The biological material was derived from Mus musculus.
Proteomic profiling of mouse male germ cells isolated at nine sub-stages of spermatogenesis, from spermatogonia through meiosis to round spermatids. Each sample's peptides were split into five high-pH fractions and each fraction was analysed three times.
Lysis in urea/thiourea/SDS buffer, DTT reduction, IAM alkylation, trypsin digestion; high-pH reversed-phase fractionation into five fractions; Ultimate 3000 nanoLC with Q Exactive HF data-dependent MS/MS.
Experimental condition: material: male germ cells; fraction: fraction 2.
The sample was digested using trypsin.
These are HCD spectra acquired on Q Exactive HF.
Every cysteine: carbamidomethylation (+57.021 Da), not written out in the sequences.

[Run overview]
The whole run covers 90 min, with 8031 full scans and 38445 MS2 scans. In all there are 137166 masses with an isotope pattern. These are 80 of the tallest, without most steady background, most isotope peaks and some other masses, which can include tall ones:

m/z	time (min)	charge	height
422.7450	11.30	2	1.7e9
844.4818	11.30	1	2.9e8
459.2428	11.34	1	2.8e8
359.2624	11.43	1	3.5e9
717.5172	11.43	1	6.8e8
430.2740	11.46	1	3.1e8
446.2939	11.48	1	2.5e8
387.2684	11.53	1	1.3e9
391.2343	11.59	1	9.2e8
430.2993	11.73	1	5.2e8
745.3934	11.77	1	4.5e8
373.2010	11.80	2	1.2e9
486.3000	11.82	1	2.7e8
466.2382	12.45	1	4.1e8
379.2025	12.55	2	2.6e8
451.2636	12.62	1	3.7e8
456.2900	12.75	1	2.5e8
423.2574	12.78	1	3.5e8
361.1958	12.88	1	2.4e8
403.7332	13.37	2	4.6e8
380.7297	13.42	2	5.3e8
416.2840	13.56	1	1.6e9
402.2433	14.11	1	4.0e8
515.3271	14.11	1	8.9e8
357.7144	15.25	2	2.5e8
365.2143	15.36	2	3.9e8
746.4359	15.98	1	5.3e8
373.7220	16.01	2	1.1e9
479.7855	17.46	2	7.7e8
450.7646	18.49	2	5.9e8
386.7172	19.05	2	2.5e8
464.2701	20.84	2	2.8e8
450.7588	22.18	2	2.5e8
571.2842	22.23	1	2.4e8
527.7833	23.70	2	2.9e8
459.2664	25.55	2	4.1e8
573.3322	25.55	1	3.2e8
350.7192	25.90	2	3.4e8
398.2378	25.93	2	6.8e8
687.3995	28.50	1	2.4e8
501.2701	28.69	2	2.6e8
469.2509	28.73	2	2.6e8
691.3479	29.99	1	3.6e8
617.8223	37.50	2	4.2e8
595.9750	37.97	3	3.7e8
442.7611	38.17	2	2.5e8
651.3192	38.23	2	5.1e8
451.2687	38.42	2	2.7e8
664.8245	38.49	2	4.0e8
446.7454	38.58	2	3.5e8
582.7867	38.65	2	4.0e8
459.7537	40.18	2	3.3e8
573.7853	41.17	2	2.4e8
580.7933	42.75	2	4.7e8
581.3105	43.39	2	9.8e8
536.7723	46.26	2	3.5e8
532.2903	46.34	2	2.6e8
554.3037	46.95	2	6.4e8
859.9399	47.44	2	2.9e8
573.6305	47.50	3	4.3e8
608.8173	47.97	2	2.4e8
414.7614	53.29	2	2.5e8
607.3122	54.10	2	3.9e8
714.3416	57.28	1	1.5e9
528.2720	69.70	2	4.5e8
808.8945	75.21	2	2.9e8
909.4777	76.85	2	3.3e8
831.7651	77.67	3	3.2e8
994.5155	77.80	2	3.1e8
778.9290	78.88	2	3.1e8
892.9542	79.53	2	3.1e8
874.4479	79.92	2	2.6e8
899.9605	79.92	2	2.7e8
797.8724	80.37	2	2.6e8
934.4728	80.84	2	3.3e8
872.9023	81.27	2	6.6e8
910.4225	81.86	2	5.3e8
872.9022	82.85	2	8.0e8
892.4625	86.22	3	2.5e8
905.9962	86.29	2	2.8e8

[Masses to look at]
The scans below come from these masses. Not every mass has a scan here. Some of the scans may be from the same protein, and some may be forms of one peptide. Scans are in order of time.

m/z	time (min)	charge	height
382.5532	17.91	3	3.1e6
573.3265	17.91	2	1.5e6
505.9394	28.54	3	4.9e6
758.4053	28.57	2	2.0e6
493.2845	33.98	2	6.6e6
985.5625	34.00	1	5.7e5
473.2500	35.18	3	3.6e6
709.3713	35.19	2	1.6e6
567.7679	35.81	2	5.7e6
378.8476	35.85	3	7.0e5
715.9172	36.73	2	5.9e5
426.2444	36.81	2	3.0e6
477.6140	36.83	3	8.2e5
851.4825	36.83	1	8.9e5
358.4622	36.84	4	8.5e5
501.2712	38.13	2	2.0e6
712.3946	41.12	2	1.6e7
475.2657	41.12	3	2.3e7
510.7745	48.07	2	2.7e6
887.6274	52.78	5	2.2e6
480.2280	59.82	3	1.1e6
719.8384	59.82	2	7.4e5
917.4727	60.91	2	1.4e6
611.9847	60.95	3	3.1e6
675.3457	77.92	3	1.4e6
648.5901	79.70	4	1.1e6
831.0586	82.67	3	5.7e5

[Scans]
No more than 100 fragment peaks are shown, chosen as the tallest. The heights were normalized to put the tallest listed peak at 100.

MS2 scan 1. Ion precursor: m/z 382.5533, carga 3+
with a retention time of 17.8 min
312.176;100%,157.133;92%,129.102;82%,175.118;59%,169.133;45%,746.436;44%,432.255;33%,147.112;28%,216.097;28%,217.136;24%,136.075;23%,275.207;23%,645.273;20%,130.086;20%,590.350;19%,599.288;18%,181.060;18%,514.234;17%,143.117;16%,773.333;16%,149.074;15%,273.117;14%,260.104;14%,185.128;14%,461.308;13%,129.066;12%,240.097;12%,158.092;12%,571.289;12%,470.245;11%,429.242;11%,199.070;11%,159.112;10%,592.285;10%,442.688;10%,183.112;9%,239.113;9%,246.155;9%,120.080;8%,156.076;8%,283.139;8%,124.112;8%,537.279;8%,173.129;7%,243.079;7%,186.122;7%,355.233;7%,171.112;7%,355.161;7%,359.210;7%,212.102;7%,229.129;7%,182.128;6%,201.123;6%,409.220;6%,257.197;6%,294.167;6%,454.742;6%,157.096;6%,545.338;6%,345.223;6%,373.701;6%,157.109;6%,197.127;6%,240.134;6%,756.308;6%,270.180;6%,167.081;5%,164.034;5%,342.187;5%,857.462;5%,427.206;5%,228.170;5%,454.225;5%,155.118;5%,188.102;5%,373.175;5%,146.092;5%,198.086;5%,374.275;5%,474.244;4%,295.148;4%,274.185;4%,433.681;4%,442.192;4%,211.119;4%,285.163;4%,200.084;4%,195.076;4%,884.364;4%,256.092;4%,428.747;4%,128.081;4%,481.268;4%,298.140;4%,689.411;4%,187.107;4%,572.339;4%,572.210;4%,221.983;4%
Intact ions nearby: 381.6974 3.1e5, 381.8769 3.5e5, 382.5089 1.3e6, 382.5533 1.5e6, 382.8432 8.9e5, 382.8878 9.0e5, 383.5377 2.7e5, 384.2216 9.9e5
Identified fragments:
147.11	y(1)
275.21	y(2)
374.28	y(3)
461.31	y(4)
590.35	y(5)
689.41	y(6)
746.44	y(7)
481.27	y(9)(2+)
185.13	b(2)
129.10	y(1)-H2O
130.09	y(1)-NH3
257.20	y(2)-H2O
572.34	y(5)-H2O
857.46	y(8)-NH3
428.75	y(8)-H2O(2+)
429.24	y(8)-NH3(2+)
157.13	a(2)
273.12	internal SQG
Top hit: AISQGVESVKK [99%]
Likely co-fragmented peptide: IMQQMSDHR/3 at m/z 382.51, with y(1) 175.12, y(2) 312.18, y(3) 427.21, y(4) 514.23, y(5) 645.27, y(6) 773.33

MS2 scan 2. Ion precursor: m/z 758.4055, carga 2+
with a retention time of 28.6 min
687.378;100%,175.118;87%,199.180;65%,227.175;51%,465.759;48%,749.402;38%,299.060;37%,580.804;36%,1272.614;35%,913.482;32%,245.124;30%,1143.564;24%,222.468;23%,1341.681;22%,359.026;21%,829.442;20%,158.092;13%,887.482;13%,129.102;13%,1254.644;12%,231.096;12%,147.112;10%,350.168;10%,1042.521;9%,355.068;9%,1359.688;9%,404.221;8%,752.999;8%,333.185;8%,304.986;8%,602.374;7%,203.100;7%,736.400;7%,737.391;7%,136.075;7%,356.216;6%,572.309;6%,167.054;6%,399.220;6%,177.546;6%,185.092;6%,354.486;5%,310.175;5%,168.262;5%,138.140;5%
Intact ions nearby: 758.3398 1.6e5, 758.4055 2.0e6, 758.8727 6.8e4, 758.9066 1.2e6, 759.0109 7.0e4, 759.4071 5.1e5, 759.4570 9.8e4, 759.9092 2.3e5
Identified fragments:
175.12	y(1)
333.19	y(3)
404.22	y(4)
687.38	y(7)
465.76	y(9)(2+)
580.80	y(11)(2+)
227.18	b(2)
356.22	b(3)
829.44	b(7)
1254.64	b(12)
1341.68	b(13)
158.09	y(1)-NH3
245.12	y(2)-NH3
572.31	y(6)-H2O
913.48	y(9)-NH3
1042.52	y(10)-NH3
1143.56	y(11)-NH3
1272.61	y(12)-NH3
199.18	a(2)
749.40	precursor-H2O(2+)
185.09	internal PS
203.10	internal ET-CO
231.10	internal ET
Top hit: LLETESRPSVAASR [99%]

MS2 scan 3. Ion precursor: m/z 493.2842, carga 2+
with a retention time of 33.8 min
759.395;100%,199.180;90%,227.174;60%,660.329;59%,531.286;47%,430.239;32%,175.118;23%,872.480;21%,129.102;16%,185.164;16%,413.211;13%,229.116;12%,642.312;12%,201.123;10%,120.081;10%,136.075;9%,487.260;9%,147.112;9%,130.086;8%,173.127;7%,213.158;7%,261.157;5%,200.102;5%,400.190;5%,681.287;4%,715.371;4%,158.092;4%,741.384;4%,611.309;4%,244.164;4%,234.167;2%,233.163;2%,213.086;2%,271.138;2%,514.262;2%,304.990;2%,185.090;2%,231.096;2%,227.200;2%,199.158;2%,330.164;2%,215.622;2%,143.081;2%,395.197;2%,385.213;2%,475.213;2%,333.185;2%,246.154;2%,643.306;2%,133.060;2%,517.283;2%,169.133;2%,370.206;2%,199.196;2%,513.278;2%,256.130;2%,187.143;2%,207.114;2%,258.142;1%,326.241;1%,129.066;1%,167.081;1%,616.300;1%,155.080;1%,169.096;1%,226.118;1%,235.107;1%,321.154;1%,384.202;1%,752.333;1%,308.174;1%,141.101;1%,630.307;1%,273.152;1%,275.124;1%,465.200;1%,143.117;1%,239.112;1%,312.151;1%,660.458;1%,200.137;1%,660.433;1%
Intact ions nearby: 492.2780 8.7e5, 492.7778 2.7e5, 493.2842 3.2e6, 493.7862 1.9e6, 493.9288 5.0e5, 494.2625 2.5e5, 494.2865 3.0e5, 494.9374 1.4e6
Identified fragments:
175.12	y(1)
246.15	y(2)
333.19	y(3)
430.24	y(4)
215.62	y(4)(2+)
531.29	y(5)
660.33	y(6)
759.40	y(7)
872.48	y(8)
227.17	b(2)
326.24	b(3)
158.09	y(1)-NH3
413.21	y(4)-NH3
513.28	y(5)-H2O
514.26	y(5)-NH3
642.31	y(6)-H2O
643.31	y(6)-NH3
741.38	y(7)-H2O
199.18	a(2)
167.08	internal PS-H2O
185.09	internal PS
185.16	internal LV-CO
201.12	internal VE-CO
213.09	internal ET-H2O
213.16	internal LV
229.12	internal VE
231.10	internal ET
256.13	internal PSA
312.15	internal VET-H2O
330.16	internal VET
Top hit: ILVETPSAR [99%]

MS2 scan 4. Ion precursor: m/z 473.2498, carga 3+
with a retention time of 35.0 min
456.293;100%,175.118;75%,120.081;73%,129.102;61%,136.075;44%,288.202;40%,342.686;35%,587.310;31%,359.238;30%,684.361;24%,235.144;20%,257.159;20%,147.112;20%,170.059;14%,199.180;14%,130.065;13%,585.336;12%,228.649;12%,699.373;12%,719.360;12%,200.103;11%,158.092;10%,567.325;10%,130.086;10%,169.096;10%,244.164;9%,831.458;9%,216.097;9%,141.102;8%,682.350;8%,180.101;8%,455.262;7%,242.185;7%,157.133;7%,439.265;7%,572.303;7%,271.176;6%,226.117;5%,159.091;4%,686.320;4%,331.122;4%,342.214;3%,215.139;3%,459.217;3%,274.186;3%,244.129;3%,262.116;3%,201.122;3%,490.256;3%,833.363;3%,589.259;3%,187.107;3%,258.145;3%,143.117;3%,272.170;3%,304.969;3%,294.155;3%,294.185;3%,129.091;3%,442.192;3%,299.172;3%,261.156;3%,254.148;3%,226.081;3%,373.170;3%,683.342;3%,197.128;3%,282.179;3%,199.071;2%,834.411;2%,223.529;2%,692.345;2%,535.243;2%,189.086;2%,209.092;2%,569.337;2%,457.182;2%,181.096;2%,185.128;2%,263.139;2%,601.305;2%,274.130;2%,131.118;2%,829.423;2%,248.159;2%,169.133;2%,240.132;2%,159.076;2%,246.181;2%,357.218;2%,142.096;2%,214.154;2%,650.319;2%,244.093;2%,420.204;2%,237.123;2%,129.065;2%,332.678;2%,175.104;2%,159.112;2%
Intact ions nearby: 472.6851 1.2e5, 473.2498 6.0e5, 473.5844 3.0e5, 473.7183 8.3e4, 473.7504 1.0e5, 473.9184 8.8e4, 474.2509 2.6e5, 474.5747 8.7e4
Identified fragments:
175.12	y(1)
288.20	y(2)
359.24	y(3)
456.29	y(4)
228.65	y(4)(2+)
585.34	y(5)
699.37	y(6)
242.19	b(2)
357.22	b(3)
572.30	b(5)
719.36	b(6)
158.09	y(1)-NH3
271.18	y(2)-NH3
342.21	y(3)-NH3
439.27	y(4)-NH3
567.33	y(5)-H2O
682.35	y(6)-NH3
829.42	y(7)-NH3
141.10	internal PA-CO
157.13	internal AI-CO
169.10	internal PA
185.13	internal AI
216.10	internal TN
226.08	internal NE-H2O
244.09	internal NE
244.13	internal KD
262.12	internal NF
282.18	internal PAI
331.12	internal DTN
459.22	internal KDTN
120.08	imm(F)
Top hit: IKDTNFNEPAIR [98%]

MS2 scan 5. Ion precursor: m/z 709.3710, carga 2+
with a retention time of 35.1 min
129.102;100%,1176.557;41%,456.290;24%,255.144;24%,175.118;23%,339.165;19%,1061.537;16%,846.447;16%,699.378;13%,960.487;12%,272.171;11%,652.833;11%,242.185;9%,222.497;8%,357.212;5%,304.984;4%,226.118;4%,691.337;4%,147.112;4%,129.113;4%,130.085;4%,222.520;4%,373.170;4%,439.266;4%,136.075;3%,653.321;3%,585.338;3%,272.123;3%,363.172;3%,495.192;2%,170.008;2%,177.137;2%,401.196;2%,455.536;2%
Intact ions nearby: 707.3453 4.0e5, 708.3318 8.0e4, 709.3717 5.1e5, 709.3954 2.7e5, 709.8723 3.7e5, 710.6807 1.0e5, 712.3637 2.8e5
The same neutral mass as scan 4, in a different charge state and at about the same time. Recurring here: scan 4's b(2), b(3), y(1), y(4), y(5) and y(6).
Identified fragments:
175.12	y(1)
456.29	y(4)
585.34	y(5)
699.38	y(6)
846.45	y(7)
960.49	y(8)
1061.54	y(9)
1176.56	y(10)
652.83	y(11)(2+)
242.19	b(2)
357.21	b(3)
439.27	y(4)-NH3
129.11	imm(R)
Top hit: IKDTNFNEPAIR [99%]

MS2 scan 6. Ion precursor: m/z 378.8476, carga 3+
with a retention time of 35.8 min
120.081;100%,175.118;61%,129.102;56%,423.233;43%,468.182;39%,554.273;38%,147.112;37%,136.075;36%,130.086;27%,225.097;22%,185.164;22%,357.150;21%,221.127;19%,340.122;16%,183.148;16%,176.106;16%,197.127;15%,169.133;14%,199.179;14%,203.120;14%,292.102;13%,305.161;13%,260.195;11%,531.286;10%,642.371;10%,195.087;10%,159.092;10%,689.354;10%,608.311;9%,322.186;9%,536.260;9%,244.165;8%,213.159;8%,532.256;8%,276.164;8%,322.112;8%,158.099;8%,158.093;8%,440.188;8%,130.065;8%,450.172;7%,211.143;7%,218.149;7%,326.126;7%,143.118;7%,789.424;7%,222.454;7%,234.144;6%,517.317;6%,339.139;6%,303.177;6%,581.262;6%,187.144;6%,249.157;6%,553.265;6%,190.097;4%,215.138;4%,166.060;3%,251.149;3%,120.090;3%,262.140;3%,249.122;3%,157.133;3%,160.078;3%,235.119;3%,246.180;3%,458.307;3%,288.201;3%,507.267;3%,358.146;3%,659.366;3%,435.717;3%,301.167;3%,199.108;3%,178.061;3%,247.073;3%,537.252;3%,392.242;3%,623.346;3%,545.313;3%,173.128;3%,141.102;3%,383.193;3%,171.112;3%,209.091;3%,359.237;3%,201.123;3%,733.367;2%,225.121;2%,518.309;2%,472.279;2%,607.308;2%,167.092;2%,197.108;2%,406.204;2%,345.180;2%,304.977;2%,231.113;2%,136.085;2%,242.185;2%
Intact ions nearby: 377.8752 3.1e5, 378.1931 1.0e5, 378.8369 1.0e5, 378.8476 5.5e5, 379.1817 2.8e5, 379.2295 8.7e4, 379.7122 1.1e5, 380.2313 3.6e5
Identified fragments:
175.12	y(1)
322.19	y(2)
423.23	y(3)
554.27	y(4)
225.10	b(2)
340.12	b(3)
468.18	b(4)
581.26	b(5)
158.09	y(1)-NH3
305.16	y(2)-NH3
406.20	y(3)-NH3
536.26	y(4)-H2O
537.25	y(4)-NH3
322.11	b(3)-H2O
450.17	b(4)-H2O
440.19	a(4)
120.08	imm(F)
Top hit: HSDQIMTFR [99%]

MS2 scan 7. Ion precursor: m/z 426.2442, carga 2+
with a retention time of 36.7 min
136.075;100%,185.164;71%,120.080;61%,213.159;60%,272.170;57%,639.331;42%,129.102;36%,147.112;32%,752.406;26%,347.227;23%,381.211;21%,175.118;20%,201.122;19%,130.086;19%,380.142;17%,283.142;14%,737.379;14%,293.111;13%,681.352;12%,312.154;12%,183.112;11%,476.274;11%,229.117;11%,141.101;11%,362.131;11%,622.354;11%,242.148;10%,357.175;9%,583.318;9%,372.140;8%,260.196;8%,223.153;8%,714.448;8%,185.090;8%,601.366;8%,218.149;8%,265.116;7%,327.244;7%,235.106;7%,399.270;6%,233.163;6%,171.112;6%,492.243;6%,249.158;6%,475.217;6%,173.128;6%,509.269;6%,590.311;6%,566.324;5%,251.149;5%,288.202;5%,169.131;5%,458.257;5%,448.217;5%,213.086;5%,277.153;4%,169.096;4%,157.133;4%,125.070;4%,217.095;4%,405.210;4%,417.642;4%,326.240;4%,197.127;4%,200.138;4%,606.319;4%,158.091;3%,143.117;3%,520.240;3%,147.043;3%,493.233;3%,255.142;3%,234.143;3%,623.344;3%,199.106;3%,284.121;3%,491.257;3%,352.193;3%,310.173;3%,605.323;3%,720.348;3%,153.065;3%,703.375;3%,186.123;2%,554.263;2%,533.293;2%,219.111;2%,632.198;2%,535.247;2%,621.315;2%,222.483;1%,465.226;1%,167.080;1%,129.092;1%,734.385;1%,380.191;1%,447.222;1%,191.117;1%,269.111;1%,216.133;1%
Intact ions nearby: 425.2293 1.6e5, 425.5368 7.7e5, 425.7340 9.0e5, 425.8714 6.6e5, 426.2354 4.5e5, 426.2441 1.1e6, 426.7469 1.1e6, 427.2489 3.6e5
Identified fragments:
147.11	y(1)
260.20	y(2)
347.23	y(3)
476.27	y(4)
639.33	y(5)
213.16	b(2)
129.10	y(1)-H2O
130.09	y(1)-NH3
458.26	y(4)-H2O
621.32	y(5)-H2O
185.16	a(2)
362.13	internal YES-H2O
380.14	internal YES
136.08	imm(Y)
Top hit: VLYESLK [85%] / VIYESIK [10%]

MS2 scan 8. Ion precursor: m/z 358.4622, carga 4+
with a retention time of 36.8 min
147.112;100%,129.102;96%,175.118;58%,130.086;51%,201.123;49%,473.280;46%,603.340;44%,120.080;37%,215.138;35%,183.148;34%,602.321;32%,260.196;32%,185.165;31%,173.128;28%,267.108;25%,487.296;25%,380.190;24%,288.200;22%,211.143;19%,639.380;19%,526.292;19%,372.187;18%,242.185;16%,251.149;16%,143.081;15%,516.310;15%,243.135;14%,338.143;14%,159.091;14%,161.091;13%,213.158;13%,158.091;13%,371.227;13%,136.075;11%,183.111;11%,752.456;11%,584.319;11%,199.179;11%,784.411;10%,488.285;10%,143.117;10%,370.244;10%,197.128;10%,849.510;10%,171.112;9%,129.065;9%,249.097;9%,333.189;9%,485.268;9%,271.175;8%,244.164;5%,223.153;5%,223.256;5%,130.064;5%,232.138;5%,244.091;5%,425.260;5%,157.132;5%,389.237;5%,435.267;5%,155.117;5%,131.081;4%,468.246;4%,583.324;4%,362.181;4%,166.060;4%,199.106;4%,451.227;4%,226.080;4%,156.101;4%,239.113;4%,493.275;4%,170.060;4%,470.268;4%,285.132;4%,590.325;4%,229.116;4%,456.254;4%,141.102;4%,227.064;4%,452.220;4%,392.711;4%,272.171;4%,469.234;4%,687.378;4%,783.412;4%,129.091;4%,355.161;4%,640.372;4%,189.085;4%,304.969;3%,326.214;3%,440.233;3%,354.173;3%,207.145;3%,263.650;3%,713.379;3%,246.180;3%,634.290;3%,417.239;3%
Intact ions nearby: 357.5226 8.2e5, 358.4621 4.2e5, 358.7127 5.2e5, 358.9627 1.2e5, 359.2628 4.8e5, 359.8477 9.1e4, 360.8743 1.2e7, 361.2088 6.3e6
Identified fragments:
147.11	y(1)
260.20	y(2)
389.24	y(3)
526.29	y(4)
263.65	y(4)(2+)
639.38	y(5)
752.46	y(6)
849.51	y(7)
425.26	y(7)(2+)
242.19	b(2)
370.24	b(3)
485.27	b(4)
243.14	b(4)(2+)
129.10	y(1)-H2O
130.09	y(1)-NH3
371.23	y(3)-H2O
468.25	b(4)-NH3
362.18	internal IHE-H2O
372.19	internal KQD
380.19	internal IHE
469.23	internal KQDP
493.28	internal IIHE
590.33	internal PIIHE
687.38	internal PPIIHE
Top hit: LKQDPPIIHELK [99%]

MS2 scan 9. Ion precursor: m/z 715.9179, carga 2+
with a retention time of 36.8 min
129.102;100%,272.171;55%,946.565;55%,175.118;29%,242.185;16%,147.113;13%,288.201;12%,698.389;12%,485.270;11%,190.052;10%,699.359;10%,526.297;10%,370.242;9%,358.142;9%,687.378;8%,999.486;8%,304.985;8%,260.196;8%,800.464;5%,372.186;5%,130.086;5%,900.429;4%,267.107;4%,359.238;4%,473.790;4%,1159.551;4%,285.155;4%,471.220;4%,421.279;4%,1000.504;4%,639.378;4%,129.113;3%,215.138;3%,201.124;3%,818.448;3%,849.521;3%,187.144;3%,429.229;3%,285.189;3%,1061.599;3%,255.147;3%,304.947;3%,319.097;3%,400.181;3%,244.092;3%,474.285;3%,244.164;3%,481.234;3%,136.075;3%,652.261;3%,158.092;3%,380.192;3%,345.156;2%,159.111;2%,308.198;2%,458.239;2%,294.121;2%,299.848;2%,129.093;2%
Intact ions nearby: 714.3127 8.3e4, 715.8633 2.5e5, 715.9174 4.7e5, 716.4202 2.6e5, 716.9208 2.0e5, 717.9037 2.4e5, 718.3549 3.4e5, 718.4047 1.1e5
The same neutral mass as scan 8, in a different charge state and at about the same time. Shared peaks include scan 8's b(2), b(3), b(4), y(1), y(2), y(4), y(5) and y(7).
Identified fragments:
147.11	y(1)
260.20	y(2)
526.30	y(4)
639.38	y(5)
849.52	y(7)
946.57	y(8)
473.79	y(8)(2+)
1061.60	y(9)
242.19	b(2)
370.24	b(3)
485.27	b(4)
129.10	y(1)-H2O
130.09	y(1)-NH3
308.20	internal PPI
372.19	internal KQD
380.19	internal IHE
421.28	internal PPII
687.38	internal PPIIHE
Top hit: LKQDPPIIHELK [99%]

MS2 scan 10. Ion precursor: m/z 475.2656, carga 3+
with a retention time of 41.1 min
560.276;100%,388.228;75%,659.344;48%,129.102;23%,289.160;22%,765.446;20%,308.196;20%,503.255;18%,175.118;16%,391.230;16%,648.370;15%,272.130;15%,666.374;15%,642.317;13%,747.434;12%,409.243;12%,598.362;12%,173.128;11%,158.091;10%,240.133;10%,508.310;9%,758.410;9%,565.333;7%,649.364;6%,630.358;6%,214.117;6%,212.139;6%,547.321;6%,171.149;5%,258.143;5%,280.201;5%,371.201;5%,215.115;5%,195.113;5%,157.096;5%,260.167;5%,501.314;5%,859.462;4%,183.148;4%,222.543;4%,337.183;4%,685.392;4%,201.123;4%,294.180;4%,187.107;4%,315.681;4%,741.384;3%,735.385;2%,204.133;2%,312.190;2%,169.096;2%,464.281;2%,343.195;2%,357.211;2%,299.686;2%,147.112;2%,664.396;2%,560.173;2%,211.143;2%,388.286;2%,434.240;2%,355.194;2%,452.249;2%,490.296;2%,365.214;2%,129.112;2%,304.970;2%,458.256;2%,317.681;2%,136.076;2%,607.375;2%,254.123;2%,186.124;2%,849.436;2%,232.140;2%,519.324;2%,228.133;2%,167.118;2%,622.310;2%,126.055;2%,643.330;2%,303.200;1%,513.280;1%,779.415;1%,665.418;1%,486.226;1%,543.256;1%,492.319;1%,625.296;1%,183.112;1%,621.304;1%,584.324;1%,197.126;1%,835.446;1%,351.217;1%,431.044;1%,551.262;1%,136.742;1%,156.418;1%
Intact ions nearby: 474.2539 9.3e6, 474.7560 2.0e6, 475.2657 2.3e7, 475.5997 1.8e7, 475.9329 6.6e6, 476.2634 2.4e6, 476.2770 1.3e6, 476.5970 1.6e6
Identified fragments:
175.12	y(1)
232.14	y(2)
289.16	y(3)
388.23	y(4)
503.26	y(5)
560.28	y(6)
659.34	y(7)
758.41	y(8)
859.46	y(9)
258.14	b(2)
355.19	b(3)
452.25	b(4)
565.33	b(5)
666.37	b(6)
765.45	b(7)
158.09	y(1)-NH3
215.12	y(2)-NH3
272.13	y(3)-NH3
371.20	y(4)-NH3
486.23	y(5)-NH3
642.32	y(7)-NH3
741.38	y(8)-NH3
240.13	b(2)-H2O
337.18	b(3)-H2O
169.10	b(3)-H2O(2+)
434.24	b(4)-H2O
547.32	b(5)-H2O
648.37	b(6)-H2O
747.43	b(7)-H2O
129.10	internal VG-CO
157.10	internal VG
167.12	internal PP-CO
173.13	internal TV-CO
183.11	internal TV-H2O
183.15	internal PI-CO
195.11	internal PP
201.12	internal TV
211.14	internal PI
214.12	internal VGG
294.18	internal PIT-H2O
308.20	internal PPI
312.19	internal PIT
357.21	internal TVVG
409.24	internal PPIT
508.31	internal PPITV
607.38	internal PPITVV
129.11	imm(R)
Top hit: EKPPITVVGDVGGR [99%]

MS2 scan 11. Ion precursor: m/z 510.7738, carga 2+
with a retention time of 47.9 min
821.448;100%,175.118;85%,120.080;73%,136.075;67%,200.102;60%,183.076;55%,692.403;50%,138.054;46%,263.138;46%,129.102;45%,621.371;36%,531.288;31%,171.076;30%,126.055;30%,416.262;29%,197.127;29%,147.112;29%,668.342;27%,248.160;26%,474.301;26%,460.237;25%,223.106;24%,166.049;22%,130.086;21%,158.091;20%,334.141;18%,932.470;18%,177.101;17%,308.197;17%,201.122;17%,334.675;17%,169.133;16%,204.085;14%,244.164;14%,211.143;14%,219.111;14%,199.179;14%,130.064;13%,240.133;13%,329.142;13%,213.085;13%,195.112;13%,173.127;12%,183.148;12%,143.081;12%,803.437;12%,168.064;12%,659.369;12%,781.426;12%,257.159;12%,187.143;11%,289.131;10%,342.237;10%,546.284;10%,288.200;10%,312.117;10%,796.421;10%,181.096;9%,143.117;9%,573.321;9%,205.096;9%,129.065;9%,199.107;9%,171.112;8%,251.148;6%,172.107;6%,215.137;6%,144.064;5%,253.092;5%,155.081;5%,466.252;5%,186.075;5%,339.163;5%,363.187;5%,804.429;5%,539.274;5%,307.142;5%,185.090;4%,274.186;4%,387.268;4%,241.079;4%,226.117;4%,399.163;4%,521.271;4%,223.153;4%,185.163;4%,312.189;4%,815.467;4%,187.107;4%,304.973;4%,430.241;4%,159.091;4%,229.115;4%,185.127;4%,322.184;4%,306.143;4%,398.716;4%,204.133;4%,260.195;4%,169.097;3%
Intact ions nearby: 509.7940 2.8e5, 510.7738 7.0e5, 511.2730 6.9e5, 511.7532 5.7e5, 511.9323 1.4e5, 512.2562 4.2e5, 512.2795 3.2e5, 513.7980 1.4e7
Identified fragments:
175.12	y(1)
274.19	y(2)
387.27	y(3)
474.30	y(4)
621.37	y(5)
692.40	y(6)
821.45	y(7)
200.10	b(2)
329.14	b(3)
158.09	y(1)-NH3
257.16	y(2)-NH3
803.44	y(7)-H2O
932.47	y(8)-NH3
466.25	y(8)-H2O(2+)
183.08	b(2)-NH3
312.12	b(3)-NH3
172.11	a(2)
306.14	internal AFS
120.08	imm(F)
Top hit: AQEAFSLVR [99%]

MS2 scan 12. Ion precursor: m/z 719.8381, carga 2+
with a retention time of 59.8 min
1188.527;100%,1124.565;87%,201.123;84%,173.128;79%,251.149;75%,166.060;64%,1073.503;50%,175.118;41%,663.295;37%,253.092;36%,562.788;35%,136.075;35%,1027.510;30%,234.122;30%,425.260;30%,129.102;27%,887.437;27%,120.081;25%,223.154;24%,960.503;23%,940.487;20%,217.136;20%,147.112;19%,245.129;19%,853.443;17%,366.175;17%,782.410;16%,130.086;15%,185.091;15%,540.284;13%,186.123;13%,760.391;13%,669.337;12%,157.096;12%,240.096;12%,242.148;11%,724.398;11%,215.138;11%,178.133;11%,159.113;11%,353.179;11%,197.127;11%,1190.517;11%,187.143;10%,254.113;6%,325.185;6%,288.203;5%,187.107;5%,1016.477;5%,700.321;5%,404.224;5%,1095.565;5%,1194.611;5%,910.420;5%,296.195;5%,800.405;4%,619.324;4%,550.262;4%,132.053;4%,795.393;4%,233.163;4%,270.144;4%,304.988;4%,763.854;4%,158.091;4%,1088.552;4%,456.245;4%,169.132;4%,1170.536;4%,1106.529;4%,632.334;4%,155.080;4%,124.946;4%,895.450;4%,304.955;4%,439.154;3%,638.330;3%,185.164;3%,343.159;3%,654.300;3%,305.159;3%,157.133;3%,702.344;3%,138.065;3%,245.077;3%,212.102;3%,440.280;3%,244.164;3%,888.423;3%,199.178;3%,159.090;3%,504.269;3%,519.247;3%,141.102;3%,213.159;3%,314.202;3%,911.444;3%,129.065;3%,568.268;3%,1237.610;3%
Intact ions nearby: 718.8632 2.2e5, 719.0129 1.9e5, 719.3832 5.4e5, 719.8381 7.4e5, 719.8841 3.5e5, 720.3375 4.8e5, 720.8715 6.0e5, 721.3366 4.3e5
Identified fragments:
175.12	y(1)
800.41	y(6)
887.44	y(7)
1016.48	y(8)
1073.50	y(9)
1188.53	y(10)
663.30	y(11)(2+)
251.15	b(2)
366.18	b(3)
158.09	y(1)-NH3
305.16	y(2)-NH3
654.30	y(11)-H2O(2+)
223.15	a(2)
439.15	internal HN[Deamidated]GE
120.08	imm(F)
136.08	imm(Y)
Top hit: IHN[Deamidated]GESMAYLFR [99%]

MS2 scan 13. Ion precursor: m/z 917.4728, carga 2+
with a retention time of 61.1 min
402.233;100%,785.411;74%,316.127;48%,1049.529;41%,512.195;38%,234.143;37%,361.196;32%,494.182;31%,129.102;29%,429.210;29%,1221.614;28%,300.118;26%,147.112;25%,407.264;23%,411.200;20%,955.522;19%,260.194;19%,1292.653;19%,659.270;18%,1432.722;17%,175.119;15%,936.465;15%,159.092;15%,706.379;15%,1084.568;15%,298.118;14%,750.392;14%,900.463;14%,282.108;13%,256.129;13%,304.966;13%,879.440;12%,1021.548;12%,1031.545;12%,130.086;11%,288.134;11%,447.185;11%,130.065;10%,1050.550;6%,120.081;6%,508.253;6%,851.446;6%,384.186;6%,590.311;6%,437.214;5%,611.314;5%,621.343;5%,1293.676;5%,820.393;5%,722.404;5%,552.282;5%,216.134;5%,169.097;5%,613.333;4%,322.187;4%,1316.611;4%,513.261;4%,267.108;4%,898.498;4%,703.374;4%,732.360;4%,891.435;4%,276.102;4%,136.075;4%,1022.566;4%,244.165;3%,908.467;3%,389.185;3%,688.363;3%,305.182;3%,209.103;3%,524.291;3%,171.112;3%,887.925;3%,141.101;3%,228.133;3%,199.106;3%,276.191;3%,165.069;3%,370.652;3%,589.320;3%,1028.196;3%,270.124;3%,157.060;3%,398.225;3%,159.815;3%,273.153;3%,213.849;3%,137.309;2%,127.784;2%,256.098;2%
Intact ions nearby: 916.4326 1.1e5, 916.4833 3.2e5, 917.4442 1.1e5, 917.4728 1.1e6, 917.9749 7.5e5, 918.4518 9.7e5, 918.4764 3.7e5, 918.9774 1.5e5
Identified fragments:
147.11	y(1)
234.14	y(2)
305.18	y(3)
402.23	y(4)
688.36	y(7)
785.41	y(8)
898.50	y(9)
955.52	y(10)
1084.57	y(11)
1221.61	y(12)
611.31	y(12)(2+)
1292.65	y(13)
703.37	y(14)(2+)
316.13	b(2)
429.21	b(3)
613.33	b(5)
750.39	b(6)
879.44	b(7)
936.47	b(8)
1049.53	b(9)
1432.72	b(13)
129.10	y(1)-H2O
130.09	y(1)-NH3
216.13	y(2)-H2O
513.26	y(5)-NH3
298.12	b(2)-H2O
411.20	b(3)-H2O
524.29	b(4)-H2O
1031.55	b(9)-H2O
288.13	a(2)
1021.55	a(9)
908.47	precursor-H2O(2+)
141.10	internal PA-CO
169.10	internal PA
171.11	internal GI
199.11	internal PT
209.10	internal AH
256.13	internal PTG
267.11	internal HE
322.19	internal LAH
384.19	internal PTGQ
437.21	internal HEGI
159.09	imm(W)
Top hit: EWLLAHEGIPTGQPASK [99%]

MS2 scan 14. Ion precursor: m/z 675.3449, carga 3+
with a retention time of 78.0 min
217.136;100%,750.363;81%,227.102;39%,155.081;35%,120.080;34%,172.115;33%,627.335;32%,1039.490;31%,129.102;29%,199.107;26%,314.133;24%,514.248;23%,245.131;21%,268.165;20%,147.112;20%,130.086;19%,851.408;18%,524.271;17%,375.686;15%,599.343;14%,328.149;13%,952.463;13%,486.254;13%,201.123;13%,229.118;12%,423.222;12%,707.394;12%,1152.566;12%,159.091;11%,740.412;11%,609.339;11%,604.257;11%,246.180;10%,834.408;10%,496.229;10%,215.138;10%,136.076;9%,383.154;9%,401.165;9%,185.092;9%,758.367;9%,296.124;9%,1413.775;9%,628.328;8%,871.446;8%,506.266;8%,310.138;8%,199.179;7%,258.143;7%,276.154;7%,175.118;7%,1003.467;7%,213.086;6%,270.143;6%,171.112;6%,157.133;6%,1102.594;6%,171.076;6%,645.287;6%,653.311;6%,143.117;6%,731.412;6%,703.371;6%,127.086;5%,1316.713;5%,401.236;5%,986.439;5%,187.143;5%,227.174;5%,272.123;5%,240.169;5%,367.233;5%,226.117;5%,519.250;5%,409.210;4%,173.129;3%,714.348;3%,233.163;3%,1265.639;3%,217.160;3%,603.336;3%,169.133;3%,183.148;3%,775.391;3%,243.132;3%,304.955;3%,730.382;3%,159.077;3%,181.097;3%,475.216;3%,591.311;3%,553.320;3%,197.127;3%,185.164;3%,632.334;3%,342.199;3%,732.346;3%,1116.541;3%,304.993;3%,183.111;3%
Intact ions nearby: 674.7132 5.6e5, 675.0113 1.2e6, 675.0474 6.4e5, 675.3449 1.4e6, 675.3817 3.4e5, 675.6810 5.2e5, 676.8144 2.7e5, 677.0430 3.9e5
Identified fragments:
147.11	y(1)
276.15	y(2)
423.22	y(3)
524.27	y(4)
653.31	y(5)
750.36	y(6)
375.69	y(6)(2+)
851.41	y(7)
952.46	y(8)
1039.49	y(9)
1152.57	y(10)
1265.64	y(11)
245.13	b(2)
645.29	b(6)
758.37	b(7)
871.45	b(8)
129.10	y(1)-H2O
130.09	y(1)-NH3
258.14	y(2)-H2O
506.27	y(4)-H2O
732.35	y(6)-H2O
217.14	a(2)
730.38	a(7)
296.12	internal PES-H2O
310.14	internal TPE-H2O
314.13	internal PES
328.15	internal TPE
401.17	internal PESS
401.24	internal SSLL
475.22	internal PETF
514.25	internal PESSL
604.26	internal PETFE
627.34	internal PESSLL
120.08	imm(F)
Top hit: MLPESSLLLSTTPETFEK isolated at M+1 [99%]

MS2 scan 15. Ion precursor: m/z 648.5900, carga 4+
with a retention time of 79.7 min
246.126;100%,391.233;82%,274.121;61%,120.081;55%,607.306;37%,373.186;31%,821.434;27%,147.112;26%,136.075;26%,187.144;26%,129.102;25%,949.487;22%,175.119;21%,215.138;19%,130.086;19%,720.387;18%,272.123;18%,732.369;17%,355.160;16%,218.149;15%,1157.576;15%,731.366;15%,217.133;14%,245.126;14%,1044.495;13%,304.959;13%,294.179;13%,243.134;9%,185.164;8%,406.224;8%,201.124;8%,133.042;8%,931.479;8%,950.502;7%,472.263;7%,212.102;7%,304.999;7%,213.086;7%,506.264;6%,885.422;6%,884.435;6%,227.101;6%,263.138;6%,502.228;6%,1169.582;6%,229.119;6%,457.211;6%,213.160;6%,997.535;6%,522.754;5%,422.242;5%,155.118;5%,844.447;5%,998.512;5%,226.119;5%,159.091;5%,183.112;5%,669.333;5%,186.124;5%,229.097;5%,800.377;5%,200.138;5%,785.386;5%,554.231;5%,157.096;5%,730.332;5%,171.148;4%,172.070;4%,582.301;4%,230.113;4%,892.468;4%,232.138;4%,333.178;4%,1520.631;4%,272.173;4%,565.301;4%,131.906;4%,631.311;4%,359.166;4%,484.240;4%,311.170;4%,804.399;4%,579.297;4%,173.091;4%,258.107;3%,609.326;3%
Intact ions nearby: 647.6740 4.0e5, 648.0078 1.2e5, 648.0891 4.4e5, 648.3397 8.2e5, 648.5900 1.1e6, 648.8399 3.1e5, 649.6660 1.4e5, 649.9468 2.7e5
Identified fragments:
147.11	y(1)
294.18	y(2)
391.23	y(3)
506.26	y(4)
607.31	y(5)
720.39	y(6)
821.43	y(7)
892.47	y(8)
949.49	y(9)
582.30	y(11)(2+)
274.12	b(2)
373.19	b(3)
472.26	b(4)
730.33	b(6)
1044.50	b(9)
522.75	b(9)(2+)
1157.58	b(10)
579.30	b(10)(2+)
129.10	y(1)-H2O
130.09	y(1)-NH3
804.40	y(7)-NH3
931.48	y(9)-H2O
133.04	a(1)
246.13	a(2)
157.10	internal VG
173.09	internal AT
185.16	internal IV-CO
186.12	internal GK
187.14	internal TI-CO
212.10	internal GAT-H2O
213.09	internal DP
213.16	internal IV
215.14	internal TI
217.13	internal PF-CO
230.11	internal GAT
243.13	internal EI
245.13	internal PF
272.12	internal VGD
120.08	imm(F)
Top hit: CIVVEEGKEILVGDVGATITDPFK isolated at M+2 [99%]

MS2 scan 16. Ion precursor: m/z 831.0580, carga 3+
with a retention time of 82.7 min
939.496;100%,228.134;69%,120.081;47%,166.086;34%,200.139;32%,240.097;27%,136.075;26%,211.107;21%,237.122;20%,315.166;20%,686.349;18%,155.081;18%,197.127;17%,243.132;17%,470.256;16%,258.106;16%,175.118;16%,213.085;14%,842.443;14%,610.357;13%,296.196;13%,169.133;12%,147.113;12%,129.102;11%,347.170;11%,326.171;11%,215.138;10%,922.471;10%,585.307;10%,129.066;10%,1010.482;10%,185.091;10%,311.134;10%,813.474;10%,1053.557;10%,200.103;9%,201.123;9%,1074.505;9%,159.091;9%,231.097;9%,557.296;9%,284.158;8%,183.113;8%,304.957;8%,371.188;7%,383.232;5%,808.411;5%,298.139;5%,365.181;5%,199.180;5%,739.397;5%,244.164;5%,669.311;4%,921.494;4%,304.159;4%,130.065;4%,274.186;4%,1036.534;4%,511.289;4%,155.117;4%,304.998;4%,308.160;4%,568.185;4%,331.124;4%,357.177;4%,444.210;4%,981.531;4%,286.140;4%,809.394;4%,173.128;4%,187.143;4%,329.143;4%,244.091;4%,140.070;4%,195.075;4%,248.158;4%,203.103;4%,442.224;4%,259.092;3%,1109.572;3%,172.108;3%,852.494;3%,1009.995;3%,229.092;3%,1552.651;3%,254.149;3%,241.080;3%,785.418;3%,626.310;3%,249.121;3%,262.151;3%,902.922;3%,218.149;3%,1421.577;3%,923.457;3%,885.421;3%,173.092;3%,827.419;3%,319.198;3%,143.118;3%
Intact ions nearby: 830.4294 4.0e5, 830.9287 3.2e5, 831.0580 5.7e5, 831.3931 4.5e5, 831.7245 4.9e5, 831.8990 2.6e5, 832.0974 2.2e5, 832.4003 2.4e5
Identified fragments:
175.12	y(1)
262.15	y(2)
585.31	y(5)
686.35	y(6)
785.42	y(7)
842.44	y(8)
939.50	y(9)
470.26	y(9)(2+)
827.42	y(15)(2+)
902.92	y(16)(2+)
1010.00	y(18)(2+)
1074.51	y(19)(2+)
231.10	b(2)
1552.65	b(13)
284.16	y(5)-H2O(2+)
921.49	y(9)-H2O
922.47	y(9)-NH3
213.09	b(2)-H2O
326.17	b(3)-H2O
669.31	b(6)-H2O
1421.58	b(12)-H2O
203.10	a(2)
254.15	internal PGV
Top hit: ETIEDVEEMLNNLPGVTSVHSR, carrying a sodium ion in place of a proton (+21.982 Da) at an undetermined site [90%]

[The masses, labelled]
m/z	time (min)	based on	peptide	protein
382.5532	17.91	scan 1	AISQGVESVKK	Timm44
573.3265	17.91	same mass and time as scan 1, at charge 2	AISQGVESVKK	Timm44
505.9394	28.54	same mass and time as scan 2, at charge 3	LLETESRPSVAASR	Abraxas1
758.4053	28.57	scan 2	LLETESRPSVAASR	Abraxas1
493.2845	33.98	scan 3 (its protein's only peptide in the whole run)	ILVETPSAR	Chek1 (rests on one peptide)
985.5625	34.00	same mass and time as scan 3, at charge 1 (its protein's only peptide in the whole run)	ILVETPSAR	Chek1 (rests on one peptide)
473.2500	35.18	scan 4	IKDTNFNEPAIR	Nlrp4f
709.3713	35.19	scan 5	IKDTNFNEPAIR	Nlrp4f
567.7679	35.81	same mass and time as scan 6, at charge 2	HSDQIMTFR	Abraxas1
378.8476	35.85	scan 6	HSDQIMTFR	Abraxas1
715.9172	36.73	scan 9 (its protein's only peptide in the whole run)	LKQDPPIIHELK	Dnajb4 (rests on one peptide)
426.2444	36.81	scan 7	VLYESLK	Nlrp4f (or a close relative)
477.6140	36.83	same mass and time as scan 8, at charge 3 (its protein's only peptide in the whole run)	LKQDPPIIHELK	Dnajb4 (rests on one peptide)
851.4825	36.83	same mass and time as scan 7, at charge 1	VLYESLK	Nlrp4f (or a close relative)
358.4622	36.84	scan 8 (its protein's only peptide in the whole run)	LKQDPPIIHELK	Dnajb4 (rests on one peptide)
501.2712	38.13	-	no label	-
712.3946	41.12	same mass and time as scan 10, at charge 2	EKPPITVVGDVGGR	Prpsap1 (or a close relative)
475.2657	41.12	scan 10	EKPPITVVGDVGGR	Prpsap1 (or a close relative)
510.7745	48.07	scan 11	AQEAFSLVR	Nlrp4f
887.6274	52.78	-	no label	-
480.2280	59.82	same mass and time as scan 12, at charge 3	IHN[Deamidated]GESMAYLFR	Prpsap1
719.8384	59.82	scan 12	IHN[Deamidated]GESMAYLFR	Prpsap1
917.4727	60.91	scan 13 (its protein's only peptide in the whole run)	EWLLAHEGIPTGQPASK	Mgmt (rests on one peptide)
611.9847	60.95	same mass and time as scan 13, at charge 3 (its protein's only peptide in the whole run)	EWLLAHEGIPTGQPASK	Mgmt (rests on one peptide)
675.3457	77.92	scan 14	MLPESSLLLSTTPETFEK isolated at M+1	Nlrp4f
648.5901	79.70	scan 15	CIVVEEGKEILVGDVGATITDPFK isolated at M+2	Dstn
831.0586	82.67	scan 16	ETIEDVEEMLNNLPGVTSVHSR with a sodium ion in place of a proton (+21.982 Da); the site is not settled	Psmd13

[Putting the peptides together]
- Scans 2 and 6: 2 peptides of BRCA1-A complex subunit Abraxas 1 (Abraxas1, Q8BPZ8). These scans cover residues 105-113 and 361-374 of its 407 residues.
- Scans 4, 5, 7, 11 and 14: 4 peptides of NACHT, LRR and PYD domains-containing protein 4F (Nlrp4f, Q66X05). These scans cover residues 267-284, 319-327 and 640-658 of its 959 residues. 1 of the peptides could also come from a close relative.
- Scans 10 and 12: 2 peptides of Phosphoribosyl pyrophosphate synthase-associated protein 1 (Prpsap1, Q9D0M1). These scans cover residues 237-250 and 339-350 of its 356 residues. 1 of the peptides could also come from a close relative.